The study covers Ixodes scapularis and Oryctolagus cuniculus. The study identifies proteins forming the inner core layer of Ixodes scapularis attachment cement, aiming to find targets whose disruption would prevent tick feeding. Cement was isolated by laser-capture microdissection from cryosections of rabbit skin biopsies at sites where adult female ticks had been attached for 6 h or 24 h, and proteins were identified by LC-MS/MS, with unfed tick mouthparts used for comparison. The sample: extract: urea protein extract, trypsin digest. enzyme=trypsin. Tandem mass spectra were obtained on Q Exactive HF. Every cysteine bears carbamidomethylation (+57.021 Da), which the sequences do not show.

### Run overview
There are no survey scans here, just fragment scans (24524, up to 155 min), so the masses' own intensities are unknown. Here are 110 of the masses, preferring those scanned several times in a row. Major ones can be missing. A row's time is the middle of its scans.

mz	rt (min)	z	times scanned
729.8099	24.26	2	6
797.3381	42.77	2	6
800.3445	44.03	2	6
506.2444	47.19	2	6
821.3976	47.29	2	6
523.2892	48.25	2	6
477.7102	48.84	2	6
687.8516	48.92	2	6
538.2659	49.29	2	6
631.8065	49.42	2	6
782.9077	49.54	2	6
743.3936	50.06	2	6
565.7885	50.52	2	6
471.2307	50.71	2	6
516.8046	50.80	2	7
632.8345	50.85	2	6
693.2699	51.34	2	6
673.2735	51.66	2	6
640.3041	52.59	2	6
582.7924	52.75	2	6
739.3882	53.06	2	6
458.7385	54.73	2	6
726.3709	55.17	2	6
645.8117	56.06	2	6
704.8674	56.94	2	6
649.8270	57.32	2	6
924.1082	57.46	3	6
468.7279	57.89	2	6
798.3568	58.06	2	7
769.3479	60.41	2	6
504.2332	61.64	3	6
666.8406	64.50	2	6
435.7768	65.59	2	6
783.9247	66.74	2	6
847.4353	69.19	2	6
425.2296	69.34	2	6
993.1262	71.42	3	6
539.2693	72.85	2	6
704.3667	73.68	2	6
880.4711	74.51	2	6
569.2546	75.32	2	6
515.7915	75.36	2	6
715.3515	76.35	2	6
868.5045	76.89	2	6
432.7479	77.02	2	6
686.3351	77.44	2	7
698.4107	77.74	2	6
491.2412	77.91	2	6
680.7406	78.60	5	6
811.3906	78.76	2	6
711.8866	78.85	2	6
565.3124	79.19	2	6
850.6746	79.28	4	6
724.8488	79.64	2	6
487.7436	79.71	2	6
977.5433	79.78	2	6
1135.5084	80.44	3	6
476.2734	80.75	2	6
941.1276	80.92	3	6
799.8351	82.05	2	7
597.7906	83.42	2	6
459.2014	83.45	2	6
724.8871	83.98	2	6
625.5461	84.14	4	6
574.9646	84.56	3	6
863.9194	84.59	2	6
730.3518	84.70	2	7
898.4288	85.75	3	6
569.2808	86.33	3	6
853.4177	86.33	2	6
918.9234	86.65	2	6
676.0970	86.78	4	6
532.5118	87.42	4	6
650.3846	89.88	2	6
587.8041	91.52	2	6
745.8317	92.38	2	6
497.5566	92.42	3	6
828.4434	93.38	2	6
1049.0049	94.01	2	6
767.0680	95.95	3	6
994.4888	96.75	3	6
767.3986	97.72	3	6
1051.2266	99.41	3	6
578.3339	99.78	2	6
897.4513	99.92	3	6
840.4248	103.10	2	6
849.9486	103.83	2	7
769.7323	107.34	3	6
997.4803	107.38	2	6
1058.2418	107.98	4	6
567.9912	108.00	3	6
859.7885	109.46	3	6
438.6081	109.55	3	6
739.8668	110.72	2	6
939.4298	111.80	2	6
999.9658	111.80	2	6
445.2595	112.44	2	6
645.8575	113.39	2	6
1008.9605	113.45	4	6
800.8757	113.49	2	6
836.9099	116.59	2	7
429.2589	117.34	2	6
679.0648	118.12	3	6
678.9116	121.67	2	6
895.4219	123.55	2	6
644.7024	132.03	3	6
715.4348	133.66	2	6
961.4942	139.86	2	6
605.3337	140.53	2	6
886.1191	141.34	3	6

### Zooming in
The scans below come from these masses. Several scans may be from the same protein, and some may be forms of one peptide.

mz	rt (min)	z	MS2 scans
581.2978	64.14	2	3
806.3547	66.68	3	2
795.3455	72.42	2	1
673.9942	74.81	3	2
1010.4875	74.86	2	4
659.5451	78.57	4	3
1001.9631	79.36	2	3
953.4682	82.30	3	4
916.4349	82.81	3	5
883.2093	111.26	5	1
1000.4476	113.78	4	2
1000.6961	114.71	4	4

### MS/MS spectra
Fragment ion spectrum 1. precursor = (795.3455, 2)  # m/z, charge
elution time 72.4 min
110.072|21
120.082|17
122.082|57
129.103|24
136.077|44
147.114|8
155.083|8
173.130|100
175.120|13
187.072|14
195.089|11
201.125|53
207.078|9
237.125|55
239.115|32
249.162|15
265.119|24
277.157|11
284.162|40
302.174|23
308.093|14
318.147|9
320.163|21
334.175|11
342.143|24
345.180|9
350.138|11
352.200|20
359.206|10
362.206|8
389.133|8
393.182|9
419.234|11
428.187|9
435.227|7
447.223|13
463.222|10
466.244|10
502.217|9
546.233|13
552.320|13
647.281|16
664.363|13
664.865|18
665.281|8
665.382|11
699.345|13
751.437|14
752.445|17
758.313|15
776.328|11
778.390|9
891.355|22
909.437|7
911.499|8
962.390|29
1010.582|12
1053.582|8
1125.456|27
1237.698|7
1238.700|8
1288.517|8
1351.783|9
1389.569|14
Candidates, best first:
1. TVTYYADETGFHAD (confident)
Source protein: Cuticular protein, putative (IscW_ISCW008453, B7PRE3)
Peaks accounted for: immonium H 110.072; immonium F 120.082; immonium Y 136.077; a2 173.130; y2-H2O 187.072; b2 201.125; internal TY-CO 237.125; internal TY 265.119; b3-H2O 284.162; b3 302.174; y3 342.143; internal YAD 350.138; internal TYY 428.187; b4-H2O 447.223; y5 546.233; y6 647.281; b6 699.345; y7-H2O 758.313; y7 776.328; y8 891.355; y9 962.390; y10 1125.456; y11 1288.517; y12 1389.569

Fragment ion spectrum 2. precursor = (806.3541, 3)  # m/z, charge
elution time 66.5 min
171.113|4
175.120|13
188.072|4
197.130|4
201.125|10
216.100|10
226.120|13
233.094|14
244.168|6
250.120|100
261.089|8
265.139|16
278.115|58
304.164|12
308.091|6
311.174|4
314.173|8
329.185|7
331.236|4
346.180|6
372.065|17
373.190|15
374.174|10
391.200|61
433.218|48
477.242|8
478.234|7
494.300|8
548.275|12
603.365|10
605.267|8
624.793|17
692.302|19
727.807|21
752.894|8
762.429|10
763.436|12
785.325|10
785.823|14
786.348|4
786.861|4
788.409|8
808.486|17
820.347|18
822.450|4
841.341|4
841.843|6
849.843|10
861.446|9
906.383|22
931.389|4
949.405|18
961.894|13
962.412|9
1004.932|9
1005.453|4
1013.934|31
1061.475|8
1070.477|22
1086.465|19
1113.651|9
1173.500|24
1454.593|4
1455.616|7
Candidates, best first:
1. NYLSQLEDGSHSHEQSGDSNGR (confident)
Source protein: Cuticular protein, putative (IscW_ISCW008453, B7PRE3)
Peaks accounted for: y1 175.120; internal LS 201.125; internal SQ 216.100; a2 250.120; b2-NH3 261.089; b2 278.115; internal LSQ-H2O 311.174; internal LSQ 329.185; y3 346.180; b3-H2O 373.190; b3-NH3 374.174; b3 391.200; y4 433.218; b4 478.234; y6 605.267; y7 692.302; y14(2+) 727.807; y15(2+) 785.325; y15(2+) M+1 785.823; y8 820.347; y16-NH3(2+) 841.341; y16-NH3(2+) M+1 841.843; y16(2+) 849.843; y17(2+) 906.383; y9-H2O 931.389; y9 949.405; y18-NH3(2+) 961.894; y19-H2O(2+) 1004.932; y19(2+) 1013.934; y20-H2O(2+) 1061.475; y20(2+) 1070.477; y10 1086.465; y11 1173.500; y14 1454.593

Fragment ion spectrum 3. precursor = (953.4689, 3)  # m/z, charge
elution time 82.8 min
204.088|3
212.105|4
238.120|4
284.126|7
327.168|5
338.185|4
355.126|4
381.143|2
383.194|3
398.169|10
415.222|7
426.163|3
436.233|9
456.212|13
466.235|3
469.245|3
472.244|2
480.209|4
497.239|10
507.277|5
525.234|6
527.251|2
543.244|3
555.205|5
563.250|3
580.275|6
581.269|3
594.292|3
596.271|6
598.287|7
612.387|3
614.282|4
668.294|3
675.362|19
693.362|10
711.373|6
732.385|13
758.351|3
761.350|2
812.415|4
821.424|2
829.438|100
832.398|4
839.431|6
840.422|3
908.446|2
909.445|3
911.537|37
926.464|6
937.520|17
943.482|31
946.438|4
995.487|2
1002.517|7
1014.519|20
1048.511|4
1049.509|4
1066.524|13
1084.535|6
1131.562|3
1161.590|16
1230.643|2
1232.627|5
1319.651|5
Candidates, best first:
1. NPADVTIQSSAPTGAESAFANPGPAAGGFR (confident)
Source protein: Cuticular protein, putative (IscW_ISCW008453, B7PRE3)
Peaks accounted for: b2 212.105; internal PAD 284.126; internal APTG 327.168; y7(2+) 338.185; b4-NH3 381.143; internal PADV 383.194; b4 398.169; y9(2+) 415.222; y4 436.233; internal PTGAE 456.212; a5 469.245; y10(2+) 472.244; b5-NH3 480.209; b5 497.239; internal PTGAES 543.244; b6-H2O 580.275; b6 598.287; y7 675.362; b7-H2O 693.362; b7 711.373; y8 732.385; y9-NH3 812.415; b8-H2O 821.424; y9 829.438; b8 839.431; b9-H2O 908.446; b9-NH3 909.445; b9 926.464; y10 943.482; b10-H2O 995.487; y11 1014.519; b11-H2O 1066.524; b11 1084.535; y12 1161.590; y13 1232.627; y14 1319.651

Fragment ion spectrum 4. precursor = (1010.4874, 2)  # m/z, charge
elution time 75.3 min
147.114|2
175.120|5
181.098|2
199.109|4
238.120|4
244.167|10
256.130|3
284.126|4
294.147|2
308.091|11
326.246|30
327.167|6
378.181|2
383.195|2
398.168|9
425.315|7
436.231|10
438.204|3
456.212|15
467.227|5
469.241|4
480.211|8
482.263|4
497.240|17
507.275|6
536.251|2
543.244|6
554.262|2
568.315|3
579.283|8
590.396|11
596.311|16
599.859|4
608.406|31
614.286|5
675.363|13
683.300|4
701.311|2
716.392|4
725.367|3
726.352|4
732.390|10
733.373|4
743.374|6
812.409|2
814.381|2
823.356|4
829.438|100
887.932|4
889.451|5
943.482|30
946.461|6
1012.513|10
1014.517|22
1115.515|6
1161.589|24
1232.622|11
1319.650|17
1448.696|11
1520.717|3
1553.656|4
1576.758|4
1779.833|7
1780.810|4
Compared with scan 3, this peptide measures about 838.42 Da lighter. Shared peaks include that scan's y7, y8, y9, y10, y11, y12, y13 and y14.
Candidates, best first:
1. SSAPTGAESAFANPGPAAGGFR (confident)
Source protein: Cuticular protein, putative (IscW_ISCW008453, B7PRE3)
Peaks accounted for: y1 175.120; internal PT-H2O 181.098; internal PT 199.109; internal SAP-H2O 238.120; internal SAP 256.130; internal APTG 327.167; y4 436.231; internal PTGAE 456.212; y5 507.275; internal PTGAES 543.244; b7-H2O 554.262; y7 675.363; b8-H2O 683.300; b8 701.311; y8 732.390; y9-NH3 812.409; y9 829.438; y19(2+) 887.932; y10 943.482; y11 1014.517; y12 1161.589; y13 1232.622; y14 1319.650; y15 1448.696; y17 1576.758

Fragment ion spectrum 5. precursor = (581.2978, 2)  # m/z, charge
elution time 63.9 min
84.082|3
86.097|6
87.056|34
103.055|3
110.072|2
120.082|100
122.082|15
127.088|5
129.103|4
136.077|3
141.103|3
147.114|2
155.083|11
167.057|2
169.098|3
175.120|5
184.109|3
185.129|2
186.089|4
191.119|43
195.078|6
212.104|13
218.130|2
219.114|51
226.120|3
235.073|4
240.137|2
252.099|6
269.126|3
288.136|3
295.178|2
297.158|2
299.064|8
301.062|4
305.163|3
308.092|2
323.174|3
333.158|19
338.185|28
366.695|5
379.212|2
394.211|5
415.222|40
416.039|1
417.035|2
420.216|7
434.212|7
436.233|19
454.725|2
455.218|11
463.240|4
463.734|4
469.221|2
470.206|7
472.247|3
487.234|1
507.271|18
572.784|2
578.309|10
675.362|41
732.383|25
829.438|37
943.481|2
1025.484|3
Compared with scan 4, the neutral mass is about 858.38 Da lighter. The peaks in common include scan 4's y1, y4, y5, y7, y8, y9 and y10.
Candidates, best first:
1. FANPGPAAGGFR (confident)
Source protein: Cuticular protein, putative (IscW_ISCW008453, B7PRE3)
Peaks accounted for: immonium N 87.056; immonium F 120.082; internal PG-CO 127.088; internal PA-CO 141.103; internal PG 155.083; internal PA 169.098; y1 175.120; internal NP-CO 184.109; internal AN 186.089; a2 191.119; internal NP 212.104; b2 219.114; internal GPA 226.120; internal PAA 240.137; internal NPG 269.126; internal GPAA 297.158; a3 305.163; internal PGPA 323.174; b3 333.158; y7(2+) 338.185; y8(2+) 366.695; y3 379.212; internal PGPAA 394.211; y9(2+) 415.222; y4 436.233; y10-NH3(2+) 463.734; b5-H2O 469.221; b5-NH3 470.206; y10(2+) 472.247; b5 487.234; y5 507.271; precursor-NH3(2+) 572.784; y6 578.309; y7 675.362; y8 732.383; y9 829.438; y10 943.481

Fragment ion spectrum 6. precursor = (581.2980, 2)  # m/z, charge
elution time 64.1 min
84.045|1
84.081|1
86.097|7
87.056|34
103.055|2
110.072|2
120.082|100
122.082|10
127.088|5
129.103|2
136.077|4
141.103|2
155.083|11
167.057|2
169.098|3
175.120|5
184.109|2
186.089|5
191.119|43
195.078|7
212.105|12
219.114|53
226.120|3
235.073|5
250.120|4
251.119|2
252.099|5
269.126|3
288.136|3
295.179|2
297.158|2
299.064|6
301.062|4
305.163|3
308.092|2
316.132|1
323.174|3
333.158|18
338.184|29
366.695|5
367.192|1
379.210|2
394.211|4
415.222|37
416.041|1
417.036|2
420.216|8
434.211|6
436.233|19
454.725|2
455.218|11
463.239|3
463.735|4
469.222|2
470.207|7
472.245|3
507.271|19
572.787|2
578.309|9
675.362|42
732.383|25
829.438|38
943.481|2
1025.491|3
The same precursor as scan 5 and at about the same time. Recurring here: that scan's y7, y7(2+), y8, y8(2+), y9, y9(2+), y10 and y10(2+).
Candidates, best first:
1. FANPGPAAGGFR (confident)
Source protein: Cuticular protein, putative (IscW_ISCW008453, B7PRE3)
Peaks accounted for: immonium N 87.056; immonium F 120.082; internal PG-CO 127.088; internal PA-CO 141.103; internal PG 155.083; internal PA 169.098; y1 175.120; internal NP-CO 184.109; internal AN 186.089; a2 191.119; internal NP 212.105; b2 219.114; internal GPA 226.120; internal NPG 269.126; internal GPAA 297.158; a3 305.163; b3-NH3 316.132; internal PGPA 323.174; b3 333.158; y7(2+) 338.184; y8(2+) 366.695; y3 379.210; internal PGPAA 394.211; y9(2+) 415.222; y4 436.233; y10-NH3(2+) 463.735; b5-H2O 469.222; b5-NH3 470.207; y10(2+) 472.245; y5 507.271; precursor-NH3(2+) 572.787; y6 578.309; y7 675.362; y8 732.383; y9 829.438; y10 943.481

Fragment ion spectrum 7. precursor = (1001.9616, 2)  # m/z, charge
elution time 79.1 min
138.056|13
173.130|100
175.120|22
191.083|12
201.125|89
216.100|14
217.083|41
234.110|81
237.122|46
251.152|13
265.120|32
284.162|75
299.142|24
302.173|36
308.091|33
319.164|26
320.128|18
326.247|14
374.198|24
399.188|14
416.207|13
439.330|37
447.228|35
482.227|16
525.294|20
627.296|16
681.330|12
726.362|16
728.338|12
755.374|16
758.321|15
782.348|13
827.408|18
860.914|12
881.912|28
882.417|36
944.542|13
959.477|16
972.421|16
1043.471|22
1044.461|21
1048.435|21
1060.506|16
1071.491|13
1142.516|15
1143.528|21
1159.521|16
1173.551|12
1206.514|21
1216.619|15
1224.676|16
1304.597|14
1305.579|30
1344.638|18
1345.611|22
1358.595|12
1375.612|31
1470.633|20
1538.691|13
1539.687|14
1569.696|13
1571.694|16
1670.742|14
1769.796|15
Compared with scan 1, the neutral mass is about 413.23 Da heavier. The peaks in common include that scan's b2 and b3. Moved by the same mass: scan 1's y3 to 755.374 (y7 here), y5 to 959.477 (y9 here), y6 to 1060.506 (y10 here), y8 to 1304.597 (y12 here), y9 to 1375.612 (y13 here).
Candidates, best first:
1. TVTYYADETGFHADVVTN (confident)
Source protein: Cuticular protein, putative (IscW_ISCW008453, B7PRE3)
Peaks accounted for: a2 173.130; b2 201.125; y2-H2O 216.100; y2-NH3 217.083; y2 234.110; internal TY 265.120; b3-H2O 284.162; b3 302.173; b4-H2O 447.228; b6-H2O 681.330; y7 755.374; y9 959.477; y10-NH3 1043.471; b9 1044.461; y10 1060.506; y12 1304.597; y13-NH3 1358.595; y13 1375.612; y14 1538.691; y14 M+1 1539.687; b14 1571.694; b15 1670.742; b16 1769.796

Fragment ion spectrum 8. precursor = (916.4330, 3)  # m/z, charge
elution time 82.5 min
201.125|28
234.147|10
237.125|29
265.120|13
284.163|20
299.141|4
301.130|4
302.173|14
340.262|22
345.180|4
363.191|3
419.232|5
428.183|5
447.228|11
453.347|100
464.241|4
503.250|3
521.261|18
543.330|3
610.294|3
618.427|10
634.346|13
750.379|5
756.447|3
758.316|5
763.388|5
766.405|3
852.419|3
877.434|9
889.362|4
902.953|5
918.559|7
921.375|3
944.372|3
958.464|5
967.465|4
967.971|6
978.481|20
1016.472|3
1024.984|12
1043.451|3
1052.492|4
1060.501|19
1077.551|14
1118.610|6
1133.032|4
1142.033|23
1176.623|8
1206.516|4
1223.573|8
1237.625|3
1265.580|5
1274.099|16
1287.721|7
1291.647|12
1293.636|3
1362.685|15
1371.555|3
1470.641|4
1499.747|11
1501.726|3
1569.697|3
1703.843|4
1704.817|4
Compared with scan 7, this peptide measures about 744.37 Da heavier. The peaks in common include that scan's b2 and b3. Shifted by that mass: scan 7's y2 to 978.481 (y9 here), y7 to 1499.747 (y14 here), y9 to 1703.843 (y16 here).
Candidates, best first:
1. TVTYYADETGFHADVVTNELGTESK (confident)
Source protein: Cuticular protein, putative (IscW_ISCW008453, B7PRE3)
Peaks accounted for: b2 201.125; y2 234.147; internal TY-CO 237.125; internal TY 265.120; b3-H2O 284.163; b3 302.173; y3-H2O 345.180; y3 363.191; internal TYY 428.183; b4-H2O 447.228; y4 464.241; y5-H2O 503.250; y5 521.261; b5-H2O 610.294; y6 634.346; y14(2+) 750.379; y7 763.388; y16(2+) 852.419; y8 877.434; y17(2+) 902.953; y18-H2O(2+) 958.464; y18(2+) 967.465; y18(2+) M+1 967.971; y9 978.481; y19-NH3(2+) 1016.472; y19(2+) 1024.984; y20(2+) 1060.501; y10 1077.551; y21-H2O(2+) 1133.032; y21(2+) 1142.033; y11 1176.623; y22(2+) 1223.573; y23-NH3(2+) 1265.580; y23(2+) 1274.099; y12 1291.647; y13 1362.685; y14 1499.747; y16 1703.843

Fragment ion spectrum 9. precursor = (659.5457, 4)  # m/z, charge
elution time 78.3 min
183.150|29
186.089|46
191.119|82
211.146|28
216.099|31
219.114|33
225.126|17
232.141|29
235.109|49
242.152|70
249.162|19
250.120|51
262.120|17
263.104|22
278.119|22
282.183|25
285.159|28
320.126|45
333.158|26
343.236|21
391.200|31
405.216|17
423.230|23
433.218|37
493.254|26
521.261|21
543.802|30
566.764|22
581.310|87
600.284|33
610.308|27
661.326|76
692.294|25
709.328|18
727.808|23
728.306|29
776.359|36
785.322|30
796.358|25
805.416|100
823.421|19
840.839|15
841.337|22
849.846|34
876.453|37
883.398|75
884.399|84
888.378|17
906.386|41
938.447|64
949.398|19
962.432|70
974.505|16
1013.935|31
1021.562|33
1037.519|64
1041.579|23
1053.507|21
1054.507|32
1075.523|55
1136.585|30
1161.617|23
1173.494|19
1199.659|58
Compared with scan 2, this peptide measures about 218.11 Da heavier. The peaks in common include scan 2's y7, y9, y11, y14(2+), y15(2+), y16(2+), y17(2+) and y19(2+).
Candidates, best first:
1. AFNYLSQLEDGSHSHEQSGDSNGR (confident)
Source protein: Cuticular protein, putative (IscW_ISCW008453, B7PRE3)
Peaks accounted for: a2 191.119; b2 219.114; y2 232.141; b3 333.158; internal NYL 391.200; y4 433.218; y7 692.294; y14(2+) 727.808; y14(2+) M+1 728.306; y15(2+) 785.322; y16-H2O(2+) 840.839; y16-NH3(2+) 841.337; y16(2+) 849.846; y17(2+) 906.386; y9 949.398; y19(2+) 1013.935; y11 1173.494

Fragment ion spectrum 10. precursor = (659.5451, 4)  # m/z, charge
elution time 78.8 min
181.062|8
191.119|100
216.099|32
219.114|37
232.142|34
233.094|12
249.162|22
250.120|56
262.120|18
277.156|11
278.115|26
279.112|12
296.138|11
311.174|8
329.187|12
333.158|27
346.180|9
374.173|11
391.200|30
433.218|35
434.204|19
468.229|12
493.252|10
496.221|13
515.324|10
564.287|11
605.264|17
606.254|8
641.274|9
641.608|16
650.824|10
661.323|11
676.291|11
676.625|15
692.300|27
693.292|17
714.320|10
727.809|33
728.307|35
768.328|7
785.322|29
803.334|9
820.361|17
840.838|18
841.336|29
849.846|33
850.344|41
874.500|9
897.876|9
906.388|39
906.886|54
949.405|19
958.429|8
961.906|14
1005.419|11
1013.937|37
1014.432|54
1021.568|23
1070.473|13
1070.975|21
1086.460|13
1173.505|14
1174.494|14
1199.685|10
Same precursor as scan 9. Shared peaks include scan 9's y7, y9, y11, y14(2+), y15(2+), y16(2+), y17(2+) and y19(2+).
Candidates, best first:
1. AFNYLSQLEDGSHSHEQSGDSNGR (confident)
Source protein: Cuticular protein, putative (IscW_ISCW008453, B7PRE3)
Peaks accounted for: a2 191.119; internal SQ 216.099; b2 219.114; y2 232.142; internal YL-CO 249.162; internal NY-CO 250.120; internal FN 262.120; internal YL 277.156; internal NY 278.115; internal LSQ-H2O 311.174; internal LSQ 329.187; b3 333.158; internal NYL 391.200; y4 433.218; a4 468.229; b4 496.221; y6 605.264; y19(3+) 676.291; y19(3+) M+1 676.625; y7 692.300; y14(2+) 727.809; y14(2+) M+1 728.307; y15(2+) 785.322; y8-NH3 803.334; y8 820.361; y16-H2O(2+) 840.838; y16-NH3(2+) 841.336; y16(2+) 849.846; y16(2+) M+1 850.344; y17-NH3(2+) 897.876; y17(2+) 906.388; y17(2+) M+1 906.886; y9 949.405; y18-NH3(2+) 961.906; y19-NH3(2+) 1005.419; y19(2+) 1013.937; y19(2+) M+1 1014.432; y20(2+) 1070.473; y20(2+) M+1 1070.975; y10 1086.460; y11 1173.505

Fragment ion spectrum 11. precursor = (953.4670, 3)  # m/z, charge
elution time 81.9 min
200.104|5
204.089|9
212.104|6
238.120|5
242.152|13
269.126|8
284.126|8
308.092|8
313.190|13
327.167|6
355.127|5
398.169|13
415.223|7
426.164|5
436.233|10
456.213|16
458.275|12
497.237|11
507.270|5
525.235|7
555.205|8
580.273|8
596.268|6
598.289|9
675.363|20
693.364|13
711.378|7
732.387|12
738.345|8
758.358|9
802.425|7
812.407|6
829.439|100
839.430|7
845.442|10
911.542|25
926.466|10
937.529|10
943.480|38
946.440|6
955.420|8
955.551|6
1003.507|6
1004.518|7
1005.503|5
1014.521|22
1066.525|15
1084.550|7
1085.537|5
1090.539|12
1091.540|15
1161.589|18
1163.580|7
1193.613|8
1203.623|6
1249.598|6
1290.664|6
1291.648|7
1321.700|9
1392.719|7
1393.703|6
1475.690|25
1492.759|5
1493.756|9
The same precursor as scan 3. The peaks in common include that scan's y4, y7, y8, y9, y9(2+), y10, y11 and y12.
Candidates, best first:
1. NPADVTIQSSAPTGAESAFANPGPAAGGFR (confident)
Source protein: Cuticular protein, putative (IscW_ISCW008453, B7PRE3)
Peaks accounted for: internal AAG 200.104; b2 212.104; internal IQ 242.152; internal NPG 269.126; internal PAD 284.126; internal APTG 327.167; b4 398.169; y9(2+) 415.223; y4 436.233; internal PTGAE 456.213; b5 497.237; y5 507.270; b6-H2O 580.273; b6 598.289; y7 675.363; b7-H2O 693.364; b7 711.378; y8 732.387; y9-NH3 812.407; y9 829.439; b8 839.430; b9 926.466; y10 943.480; y11 1014.521; b11-H2O 1066.525; b11 1084.550; y12 1161.589; b12-H2O 1163.580

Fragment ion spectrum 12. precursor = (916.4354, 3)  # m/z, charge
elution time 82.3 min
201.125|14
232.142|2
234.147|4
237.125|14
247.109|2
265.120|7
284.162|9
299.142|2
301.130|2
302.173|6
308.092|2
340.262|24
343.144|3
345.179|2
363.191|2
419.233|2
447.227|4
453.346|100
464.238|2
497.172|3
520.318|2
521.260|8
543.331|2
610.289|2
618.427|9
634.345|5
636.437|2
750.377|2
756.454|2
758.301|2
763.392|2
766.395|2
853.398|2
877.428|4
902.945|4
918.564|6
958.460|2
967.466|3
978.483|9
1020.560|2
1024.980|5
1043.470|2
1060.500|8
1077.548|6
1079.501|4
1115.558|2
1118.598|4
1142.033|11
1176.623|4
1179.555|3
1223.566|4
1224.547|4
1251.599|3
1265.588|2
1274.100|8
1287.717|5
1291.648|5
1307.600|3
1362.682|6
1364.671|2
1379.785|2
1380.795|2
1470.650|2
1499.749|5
The same precursor as scan 8 and at about the same time. Shared peaks include scan 8's y14(2+), y17(2+), y18(2+), y19(2+), y20(2+), y21(2+), y22(2+) and y23(2+).
Candidates, best first:
1. TVTYYADETGFHADVVTNELGTESK (confident)
Source protein: Cuticular protein, putative (IscW_ISCW008453, B7PRE3)
Peaks accounted for: b2 201.125; y2 234.147; b3-H2O 284.162; b3 302.173; y3-H2O 345.179; y3 363.191; b4-H2O 447.227; y4 464.238; y5 521.260; b5-H2O 610.289; y6 634.345; y14(2+) 750.377; y7 763.392; y8 877.428; y17(2+) 902.945; y18-H2O(2+) 958.460; y18(2+) 967.466; y9 978.483; y19(2+) 1024.980; y20(2+) 1060.500; y10 1077.548; y21(2+) 1142.033; y11 1176.623; y22(2+) 1223.566; y23(2+) 1274.100; y12 1291.648; y13 1362.682; y14 1499.749

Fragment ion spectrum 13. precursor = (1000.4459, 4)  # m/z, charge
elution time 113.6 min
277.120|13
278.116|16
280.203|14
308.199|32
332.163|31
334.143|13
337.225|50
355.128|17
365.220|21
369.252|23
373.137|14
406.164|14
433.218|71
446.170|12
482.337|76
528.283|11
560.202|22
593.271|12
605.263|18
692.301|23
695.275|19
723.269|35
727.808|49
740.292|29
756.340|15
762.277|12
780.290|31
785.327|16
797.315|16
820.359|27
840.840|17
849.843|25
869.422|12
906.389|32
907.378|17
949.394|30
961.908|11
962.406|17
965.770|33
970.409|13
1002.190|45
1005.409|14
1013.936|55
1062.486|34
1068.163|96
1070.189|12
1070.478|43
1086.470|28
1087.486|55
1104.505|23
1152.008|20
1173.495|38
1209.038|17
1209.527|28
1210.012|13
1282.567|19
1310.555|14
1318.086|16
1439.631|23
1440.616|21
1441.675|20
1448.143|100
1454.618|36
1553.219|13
Relative to scan 9, the neutral mass is about 1363.60 Da heavier. The peaks in common include that scan's y7, y9, y11, y14(2+), y15(2+), y16(2+), y17(2+) and y19(2+).
Candidates, best first:
1. GFEENYGPPIPYAFNYLSQLEDGSHSHEQSGDSNGR (confident)
Source protein: Cuticular protein, putative (IscW_ISCW008453, B7PRE3)
Peaks accounted for: internal FE 277.120; internal NY 278.116; internal PPI 308.199; internal PYA 332.163; b3 334.143; internal EEN-H2O 355.128; internal GPPI 365.220; internal EEN 373.137; internal FEE 406.164; y4 433.218; b5-NH3 560.202; y6 605.263; y7 692.301; b6-NH3 723.269; y14(2+) 727.808; b6 740.292; internal PYAFNY 756.340; b7-NH3 780.290; y15(2+) 785.327; b7 797.315; y8 820.359; y16-H2O(2+) 840.840; y16(2+) 849.843; y17(2+) 906.389; y9 949.394; y18-NH3(2+) 961.908; y18-NH3(2+) M+1 962.406; y26(3+) 965.770; y18(2+) 970.409; y19-NH3(2+) 1005.409; y19(2+) 1013.936; y29(3+) 1068.163; y20(2+) 1070.478; y10 1086.470; b10-NH3 1087.486; b10 1104.505; y21(2+) 1152.008; y11 1173.495; y22(2+) 1209.038; y23(2+) 1282.567; y12 1310.555; y24(2+) 1318.086; y26-NH3(2+) 1439.631; y26(2+) 1448.143; y14 1454.618; y28(2+) 1553.219

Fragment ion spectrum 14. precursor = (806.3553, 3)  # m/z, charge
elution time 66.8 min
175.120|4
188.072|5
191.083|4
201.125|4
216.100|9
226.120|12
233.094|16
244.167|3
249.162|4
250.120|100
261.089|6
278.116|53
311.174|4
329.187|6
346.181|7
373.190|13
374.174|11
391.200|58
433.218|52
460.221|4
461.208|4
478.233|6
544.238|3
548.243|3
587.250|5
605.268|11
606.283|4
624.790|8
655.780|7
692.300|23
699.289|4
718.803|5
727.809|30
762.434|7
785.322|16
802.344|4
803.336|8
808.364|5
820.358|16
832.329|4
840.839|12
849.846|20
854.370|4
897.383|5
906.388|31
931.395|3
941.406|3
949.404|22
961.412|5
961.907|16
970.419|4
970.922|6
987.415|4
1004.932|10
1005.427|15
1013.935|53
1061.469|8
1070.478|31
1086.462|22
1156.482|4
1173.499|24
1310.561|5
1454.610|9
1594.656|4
The same precursor as scan 2 and at about the same time. The peaks in common include scan 2's y11, y14, y14(2+), y15(2+), y16(2+), y17(2+), y19(2+) and y20(2+).
Candidates, best first:
1. NYLSQLEDGSHSHEQSGDSNGR (confident)
Source protein: Cuticular protein, putative (IscW_ISCW008453, B7PRE3)
Peaks accounted for: y1 175.120; internal LS 201.125; internal SQ 216.100; a2 250.120; b2-NH3 261.089; b2 278.116; internal LSQ-H2O 311.174; internal LSQ 329.187; y3 346.181; b3-H2O 373.190; b3-NH3 374.174; b3 391.200; y4 433.218; b4-H2O 460.221; b4-NH3 461.208; b4 478.233; y5 548.243; y11(2+) 587.250; y6 605.268; y12(2+) 655.780; y7 692.300; y14-H2O(2+) 718.803; y14(2+) 727.809; y15(2+) 785.322; y8-H2O 802.344; y8-NH3 803.336; y8 820.358; y16-H2O(2+) 840.839; y16(2+) 849.846; b15-H2O(2+) 854.370; y17-H2O(2+) 897.383; y17(2+) 906.388; y9-H2O 931.395; y9 949.404; y18-H2O(2+) 961.412; y18-NH3(2+) 961.907; y18(2+) 970.419; y18(2+) M+1 970.922; y19-H2O(2+) 1004.932; y19-NH3(2+) 1005.427; y19(2+) 1013.935; y20-H2O(2+) 1061.469; y20(2+) 1070.478; y10 1086.462; y11 1173.499; y12 1310.561; y14 1454.610

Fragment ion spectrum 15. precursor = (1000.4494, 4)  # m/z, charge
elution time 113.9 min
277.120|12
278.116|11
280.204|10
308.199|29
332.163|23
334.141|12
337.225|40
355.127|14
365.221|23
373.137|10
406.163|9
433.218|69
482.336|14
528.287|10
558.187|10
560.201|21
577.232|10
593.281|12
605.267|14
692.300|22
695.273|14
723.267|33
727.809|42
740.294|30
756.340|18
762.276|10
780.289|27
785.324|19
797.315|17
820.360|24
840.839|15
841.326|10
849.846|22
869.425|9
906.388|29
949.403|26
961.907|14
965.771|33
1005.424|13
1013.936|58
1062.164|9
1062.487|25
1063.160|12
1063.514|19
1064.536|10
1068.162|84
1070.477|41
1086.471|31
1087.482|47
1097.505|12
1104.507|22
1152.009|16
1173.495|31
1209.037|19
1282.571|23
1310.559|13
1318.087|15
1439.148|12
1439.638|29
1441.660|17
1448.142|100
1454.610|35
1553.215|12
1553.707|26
The same precursor as scan 13 and at about the same time. Shared peaks include scan 13's y21(2+), y22(2+), y23(2+), y24(2+), y26(2+), y26(3+), y28(2+) and y29(3+).
Candidates, best first:
1. GFEENYGPPIPYAFNYLSQLEDGSHSHEQSGDSNGR (confident)
Source protein: Cuticular protein, putative (IscW_ISCW008453, B7PRE3)
Peaks accounted for: internal FE 277.120; internal NY 278.116; internal PPI 308.199; internal PYA 332.163; b3 334.141; internal EEN-H2O 355.127; internal GPPI 365.221; internal EEN 373.137; internal FEE 406.163; y4 433.218; b5-NH3 560.201; b5 577.232; internal PYAFN 593.281; y6 605.267; y7 692.300; b6-NH3 723.267; y14(2+) 727.809; b6 740.294; internal PYAFNY 756.340; b7-NH3 780.289; y15(2+) 785.324; b7 797.315; y8 820.360; y16-H2O(2+) 840.839; y16-NH3(2+) 841.326; y16(2+) 849.846; y17(2+) 906.388; y9 949.403; y18-NH3(2+) 961.907; y26(3+) 965.771; y19-NH3(2+) 1005.424; y19(2+) 1013.936; y29(3+) 1068.162; y20(2+) 1070.477; y10 1086.471; b10-NH3 1087.482; b10 1104.507; y21(2+) 1152.009; y11 1173.495; y22(2+) 1209.037; y23(2+) 1282.571; y12 1310.559; y24(2+) 1318.087; y26-H2O(2+) 1439.148; y26-NH3(2+) 1439.638; y26(2+) 1448.142; y14 1454.610; y28(2+) 1553.215; y28(2+) M+1 1553.707

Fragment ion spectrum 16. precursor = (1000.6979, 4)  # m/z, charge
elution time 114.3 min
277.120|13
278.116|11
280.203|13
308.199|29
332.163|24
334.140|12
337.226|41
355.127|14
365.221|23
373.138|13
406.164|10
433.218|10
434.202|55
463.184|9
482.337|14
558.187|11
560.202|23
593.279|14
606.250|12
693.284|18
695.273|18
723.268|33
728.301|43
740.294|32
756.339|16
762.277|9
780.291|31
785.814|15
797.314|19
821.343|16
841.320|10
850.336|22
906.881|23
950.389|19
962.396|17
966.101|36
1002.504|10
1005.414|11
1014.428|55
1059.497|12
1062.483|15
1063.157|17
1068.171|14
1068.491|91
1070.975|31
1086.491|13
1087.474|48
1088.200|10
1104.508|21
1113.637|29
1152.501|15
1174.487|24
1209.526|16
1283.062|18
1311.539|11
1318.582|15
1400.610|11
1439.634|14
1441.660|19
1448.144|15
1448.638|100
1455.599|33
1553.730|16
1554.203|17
Compared with scan 15, the neutral mass is about 0.99 Da heavier. Shared peaks include scan 15's b3, b6, b7 and b10. Shifted by that mass: scan 15's y4 to 434.202, y6 to 606.250, y7 to 693.284, y8 to 821.343, y9 to 950.389.
Candidates, best first:
1. GFEENYGPPIPYAFNYLSQLEDGSHSHEQSGDSN(deam)GR (fairly confident)
Source protein: Cuticular protein, putative (IscW_ISCW008453, B7PRE3)
Peaks accounted for: internal FE 277.120; internal NY 278.116; internal PPI 308.199; internal PYA 332.163; b3 334.140; internal EEN-H2O 355.127; internal GPPI 365.221; internal EEN 373.138; internal FEE 406.164; y4 434.202; b4 463.184; b5-NH3 560.202; internal PYAFN 593.279; y6 606.250; y7 693.284; b6-NH3 723.268; y14(2+) 728.301; b6 740.294; internal PYAFNY 756.339; b7-NH3 780.291; y15(2+) 785.814; b7 797.314; y8 821.343; y16-H2O(2+) 841.320; y16(2+) 850.336; y17(2+) 906.881; y9 950.389; y18-NH3(2+) 962.396; y26(3+) 966.101; y19-H2O(2+) 1005.414; y19(2+) 1014.428; y29(3+) 1068.491; y20(2+) 1070.975; b10-H2O 1086.491; b10-NH3 1087.474; b10 1104.508; y21(2+) 1152.501; y11 1174.487; y22(2+) 1209.526; y23(2+) 1283.062; y12 1311.539; y24(2+) 1318.582; y26-H2O(2+) 1439.634; b26-H2O(2+) 1448.144; y26(2+) 1448.638; y14 1455.599

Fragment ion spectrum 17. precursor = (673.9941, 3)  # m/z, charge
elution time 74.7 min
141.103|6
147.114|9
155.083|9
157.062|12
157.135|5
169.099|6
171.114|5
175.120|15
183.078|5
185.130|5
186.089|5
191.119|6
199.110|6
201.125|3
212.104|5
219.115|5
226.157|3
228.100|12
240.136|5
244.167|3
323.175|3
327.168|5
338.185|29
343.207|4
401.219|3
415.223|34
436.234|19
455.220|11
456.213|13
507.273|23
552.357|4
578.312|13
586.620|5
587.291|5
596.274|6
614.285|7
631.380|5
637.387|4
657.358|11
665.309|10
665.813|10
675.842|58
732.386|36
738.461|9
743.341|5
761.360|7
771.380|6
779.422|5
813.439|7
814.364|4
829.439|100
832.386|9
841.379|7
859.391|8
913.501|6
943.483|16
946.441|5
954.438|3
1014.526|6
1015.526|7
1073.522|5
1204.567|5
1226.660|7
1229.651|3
The same neutral mass as scan 4, at another charge. Recurring here: that scan's y1, y4, y5, y8, y9, y10 and y11.
Candidates, best first:
1. SSAPTGAESAFANPGPAAGGFR (fairly confident)
Source protein: Cuticular protein, putative (IscW_ISCW008453, B7PRE3)
Peaks accounted for: internal AP-CO 141.103; internal PG 155.083; b2-H2O 157.062; internal AP 169.099; internal PT-CO 171.114; y1 175.120; internal AN 186.089; internal AF-CO 191.119; internal PT 199.110; internal NP 212.104; internal AF 219.115; b3-H2O 228.100; internal PAA 240.136; internal PGPA 323.175; internal APTG 327.168; y7(2+) 338.185; y9(2+) 415.223; y4 436.234; internal PTGAE 456.213; y5 507.273; y6 578.312; y8 732.386; y9 829.439; b10-H2O 841.379; b10 859.391; y10 943.483; y11 1014.526; y11 M+1 1015.526

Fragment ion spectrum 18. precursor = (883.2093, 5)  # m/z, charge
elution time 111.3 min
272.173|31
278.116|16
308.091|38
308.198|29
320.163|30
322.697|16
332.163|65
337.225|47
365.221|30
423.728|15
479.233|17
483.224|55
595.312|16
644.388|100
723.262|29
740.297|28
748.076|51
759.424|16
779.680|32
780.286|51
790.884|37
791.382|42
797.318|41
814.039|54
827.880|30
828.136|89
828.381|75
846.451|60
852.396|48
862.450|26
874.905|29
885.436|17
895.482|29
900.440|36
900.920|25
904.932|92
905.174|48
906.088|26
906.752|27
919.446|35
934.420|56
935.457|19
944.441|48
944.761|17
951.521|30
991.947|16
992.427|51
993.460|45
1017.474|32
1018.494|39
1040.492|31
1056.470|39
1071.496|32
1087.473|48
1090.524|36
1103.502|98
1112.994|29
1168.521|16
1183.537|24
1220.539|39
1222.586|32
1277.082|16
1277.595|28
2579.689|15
Relative to scan 16, this peptide measures about 412.25 Da heavier. The peaks in common include scan 16's b6 and b7. Shifted by that mass, divided by the ion's charge: that scan's y4 to 846.451 (y8 here), y6 to 1018.494 (y10 here), y14(2+) to 934.420 (y18(2+) here), y15(2+) to 991.947 (y19(2+) here), y16(2+) to 1056.470 (y20(2+) here).
Candidates, best first:
1. GFEENYGPPIPYAFNYLSQLEDGSHSHEQSGDSN(deam)GRVQGK (fairly confident)
Source protein: Cuticular protein, putative (IscW_ISCW008453, B7PRE3)
Peaks accounted for: internal PPI 308.198; y6(2+) 322.697; internal PYA 332.163; internal GPPI 365.221; y8(2+) 423.728; internal PYAF 479.233; y6 644.388; b6-NH3 723.262; b6 740.297; y7 759.424; b7-NH3 780.286; b7 797.318; y23(3+) 814.039; y8 846.451; y25(3+) 906.088; y18(2+) 934.420; y9-NH3 944.441; y19(2+) 991.947; b27(3+) 1017.474; y10 1018.494; y20(2+) 1056.470; b10-NH3 1087.473; y30(3+) 1103.502; y21(2+) 1112.994; y22-NH3(2+) 1168.521; b11-H2O 1183.537; y23(2+) 1220.539; y24(2+) 1277.082

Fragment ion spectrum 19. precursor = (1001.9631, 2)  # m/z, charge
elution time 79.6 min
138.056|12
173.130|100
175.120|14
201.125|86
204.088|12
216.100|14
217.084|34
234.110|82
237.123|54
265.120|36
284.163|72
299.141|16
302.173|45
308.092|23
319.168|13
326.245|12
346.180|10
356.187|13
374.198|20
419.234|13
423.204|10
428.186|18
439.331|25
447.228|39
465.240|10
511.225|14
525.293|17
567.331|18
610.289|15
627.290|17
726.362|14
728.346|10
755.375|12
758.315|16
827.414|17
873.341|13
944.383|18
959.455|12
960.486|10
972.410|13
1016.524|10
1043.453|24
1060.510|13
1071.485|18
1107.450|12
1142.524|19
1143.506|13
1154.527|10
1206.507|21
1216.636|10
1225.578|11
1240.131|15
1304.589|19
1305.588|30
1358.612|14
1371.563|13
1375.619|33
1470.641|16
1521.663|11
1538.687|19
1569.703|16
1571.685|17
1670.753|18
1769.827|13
Same precursor as scan 7. Recurring here: that scan's b15, b16, y2, y7, y10, y12, y13 and y14.
Candidates, best first:
1. TVTYYADETGFHADVVTN (confident)
Source protein: Cuticular protein, putative (IscW_ISCW008453, B7PRE3)
Peaks accounted for: a2 173.130; b2 201.125; y2-H2O 216.100; y2-NH3 217.084; y2 234.110; internal TY 265.120; b3-H2O 284.163; b3 302.173; internal HADV 423.204; internal TYY 428.186; b4-H2O 447.228; b4 465.240; b5-H2O 610.289; y7 755.375; y9 959.455; y10 1060.510; y12 1304.589; y13-NH3 1358.612; y13 1375.619; y14-NH3 1521.663; y14 1538.687; b14 1571.685; b15 1670.753; b16 1769.827

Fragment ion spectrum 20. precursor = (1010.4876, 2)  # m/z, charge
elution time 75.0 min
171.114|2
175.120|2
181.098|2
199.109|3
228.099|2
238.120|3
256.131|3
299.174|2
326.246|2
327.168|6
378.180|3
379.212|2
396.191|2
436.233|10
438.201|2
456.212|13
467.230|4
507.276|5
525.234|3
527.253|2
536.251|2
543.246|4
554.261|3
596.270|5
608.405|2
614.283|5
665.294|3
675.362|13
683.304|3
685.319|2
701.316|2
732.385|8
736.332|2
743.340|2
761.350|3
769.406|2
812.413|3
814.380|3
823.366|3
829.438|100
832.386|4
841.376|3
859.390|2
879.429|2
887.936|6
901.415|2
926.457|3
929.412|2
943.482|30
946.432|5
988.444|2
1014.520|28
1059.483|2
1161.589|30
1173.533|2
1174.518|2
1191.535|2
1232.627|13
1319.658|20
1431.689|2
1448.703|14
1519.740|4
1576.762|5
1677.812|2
The same neutral mass as scan 17, in a different charge state and at about the same time. Shared peaks include scan 17's b10, y1, y4, y5, y8, y9, y10 and y11.
Candidates, best first:
1. SSAPTGAESAFANPGPAAGGFR (confident)
Source protein: Cuticular protein, putative (IscW_ISCW008453, B7PRE3)
Peaks accounted for: internal PT-CO 171.114; y1 175.120; internal PT-H2O 181.098; internal PT 199.109; b3-H2O 228.099; internal SAP-H2O 238.120; internal SAP 256.131; internal APTG 327.168; y3 379.212; y4 436.233; internal PTGAE 456.212; y5 507.276; internal PTGAES 543.246; b7-H2O 554.261; y7 675.362; b8-H2O 683.304; b8 701.316; y8 732.385; y9-NH3 812.413; y9 829.438; b10-H2O 841.376; b10 859.390; y19-NH3(2+) 879.429; y19(2+) 887.936; y10-NH3 926.457; y10 943.482; b11-H2O 988.444; y11 1014.520; b12-H2O 1059.483; y12 1161.589; b13-H2O 1173.533; b13-NH3 1174.518; b13 1191.535; y13 1232.627; y14 1319.658; y15 1448.703; y16 1519.740; y17 1576.762; y18 1677.812

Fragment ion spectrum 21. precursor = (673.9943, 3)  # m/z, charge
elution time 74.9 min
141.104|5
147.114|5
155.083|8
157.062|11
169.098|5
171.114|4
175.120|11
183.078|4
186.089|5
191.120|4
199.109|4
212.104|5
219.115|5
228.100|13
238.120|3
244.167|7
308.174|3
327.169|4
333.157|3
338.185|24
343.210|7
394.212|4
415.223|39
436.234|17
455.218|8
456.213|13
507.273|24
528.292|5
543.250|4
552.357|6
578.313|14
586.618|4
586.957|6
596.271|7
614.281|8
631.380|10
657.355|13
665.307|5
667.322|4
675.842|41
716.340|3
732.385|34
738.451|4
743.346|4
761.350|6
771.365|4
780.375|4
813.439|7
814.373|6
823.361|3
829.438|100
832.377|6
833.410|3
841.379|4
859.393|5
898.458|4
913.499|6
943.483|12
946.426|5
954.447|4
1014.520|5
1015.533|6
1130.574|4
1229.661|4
The same neutral mass as scan 20, at another charge and at about the same time. Recurring here: that scan's b10, y1, y4, y5, y8, y9, y10 and y11.
Candidates, best first:
1. SSAPTGAESAFANPGPAAGGFR (fairly confident)
Source protein: Cuticular protein, putative (IscW_ISCW008453, B7PRE3)
Peaks accounted for: internal AP-CO 141.104; internal PG 155.083; b2-H2O 157.062; internal AP 169.098; internal PT-CO 171.114; y1 175.120; internal AN 186.089; internal AF-CO 191.120; internal PT 199.109; internal NP 212.104; internal AF 219.115; b3-H2O 228.100; internal APTG 327.169; internal FAN 333.157; y7(2+) 338.185; internal PGPAA 394.212; y9(2+) 415.223; y4 436.234; internal PTGAE 456.213; y5 507.273; y6 578.313; y15-NH3(2+) 716.340; y8 732.385; y17-NH3(2+) 780.375; y9 829.438; b10-H2O 841.379; b10 859.393; y10 943.483; y11 1014.520

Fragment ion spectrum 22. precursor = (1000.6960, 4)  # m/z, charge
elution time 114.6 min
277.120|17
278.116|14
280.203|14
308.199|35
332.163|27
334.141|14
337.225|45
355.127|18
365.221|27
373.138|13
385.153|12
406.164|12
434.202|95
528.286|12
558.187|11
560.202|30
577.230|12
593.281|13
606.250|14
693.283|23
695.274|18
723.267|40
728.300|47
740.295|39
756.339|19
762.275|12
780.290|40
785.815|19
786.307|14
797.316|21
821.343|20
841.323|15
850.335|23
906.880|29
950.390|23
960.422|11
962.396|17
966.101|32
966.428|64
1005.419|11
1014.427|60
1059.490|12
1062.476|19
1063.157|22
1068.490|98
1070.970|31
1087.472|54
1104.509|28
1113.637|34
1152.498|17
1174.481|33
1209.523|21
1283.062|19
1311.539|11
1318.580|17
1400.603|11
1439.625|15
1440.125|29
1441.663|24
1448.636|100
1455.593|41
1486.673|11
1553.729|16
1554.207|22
Same precursor as scan 16 and at about the same time. Recurring here: scan 16's y20(2+), y21(2+), y22(2+), y23(2+), y24(2+), y26(2+), y26(3+) and y29(3+).
Candidates, best first:
1. GFEENYGPPIPYAFNYLSQLEDGSHSHEQSGDSN(deam)GR (fairly confident)
Source protein: Cuticular protein, putative (IscW_ISCW008453, B7PRE3)
Peaks accounted for: internal FE 277.120; internal NY 278.116; internal PPI 308.199; internal PYA 332.163; b3 334.141; internal EEN-H2O 355.127; internal GPPI 365.221; internal EEN 373.138; internal FEE 406.164; y4 434.202; b5-NH3 560.202; b5 577.230; y6 606.250; y7 693.283; b6-NH3 723.267; y14(2+) 728.300; b6 740.295; internal PYAFNY 756.339; b7-NH3 780.290; y15(2+) 785.815; b7 797.316; y8 821.343; y16-H2O(2+) 841.323; y16(2+) 850.335; y17(2+) 906.880; y9 950.390; y18-NH3(2+) 962.396; y26(3+) 966.101; y26(3+) M+1 966.428; y19-H2O(2+) 1005.419; y19(2+) 1014.427; y29(3+) 1068.490; y20(2+) 1070.970; b10-NH3 1087.472; b10 1104.509; y21(2+) 1152.498; y11 1174.481; y22(2+) 1209.523; y23(2+) 1283.062; y12 1311.539; y24(2+) 1318.580; y26-H2O(2+) 1439.625; y26-NH3(2+) 1440.125; y26(2+) 1448.636; y14 1455.593

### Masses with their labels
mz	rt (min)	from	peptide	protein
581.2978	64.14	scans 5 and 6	FANPGPAAGGFR	Cuticular protein, putative (B7PRE3)
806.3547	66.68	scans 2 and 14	NYLSQLEDGSHSHEQSGDSNGR	Cuticular protein, putative (B7PRE3)
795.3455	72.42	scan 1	TVTYYADETGFHAD	Cuticular protein, putative (B7PRE3)
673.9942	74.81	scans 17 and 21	SSAPTGAESAFANPGPAAGGFR	Cuticular protein, putative (B7PRE3)
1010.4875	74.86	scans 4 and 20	SSAPTGAESAFANPGPAAGGFR	Cuticular protein, putative (B7PRE3)
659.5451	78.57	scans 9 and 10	AFNYLSQLEDGSHSHEQSGDSNGR	Cuticular protein, putative (B7PRE3)
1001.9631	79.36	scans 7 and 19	TVTYYADETGFHADVVTN	Cuticular protein, putative (B7PRE3)
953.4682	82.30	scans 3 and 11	NPADVTIQSSAPTGAESAFANPGPAAGGFR	Cuticular protein, putative (B7PRE3)
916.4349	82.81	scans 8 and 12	TVTYYADETGFHADVVTNELGTESK	Cuticular protein, putative (B7PRE3)
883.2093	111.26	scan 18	GFEENYGPPIPYAFNYLSQLEDGSHSHEQSGDSN(deam)GRVQGK	Cuticular protein, putative (B7PRE3)
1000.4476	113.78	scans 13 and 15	GFEENYGPPIPYAFNYLSQLEDGSHSHEQSGDSNGR	Cuticular protein, putative (B7PRE3)
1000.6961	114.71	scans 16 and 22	GFEENYGPPIPYAFNYLSQLEDGSHSHEQSGDSN(deam)GR	Cuticular protein, putative (B7PRE3)

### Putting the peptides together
- Scans 1, 2, 3, 4, 5, 6, 7, 8, 9, 10, 11, 12, 13, 14, 15, 16, 17, 18, 19, 20, 21 and 22: 10 peptides of Cuticular protein, putative (IscW_ISCW008453, B7PRE3). These scans cover residues 8-47 and 59-113 of its 114 residues.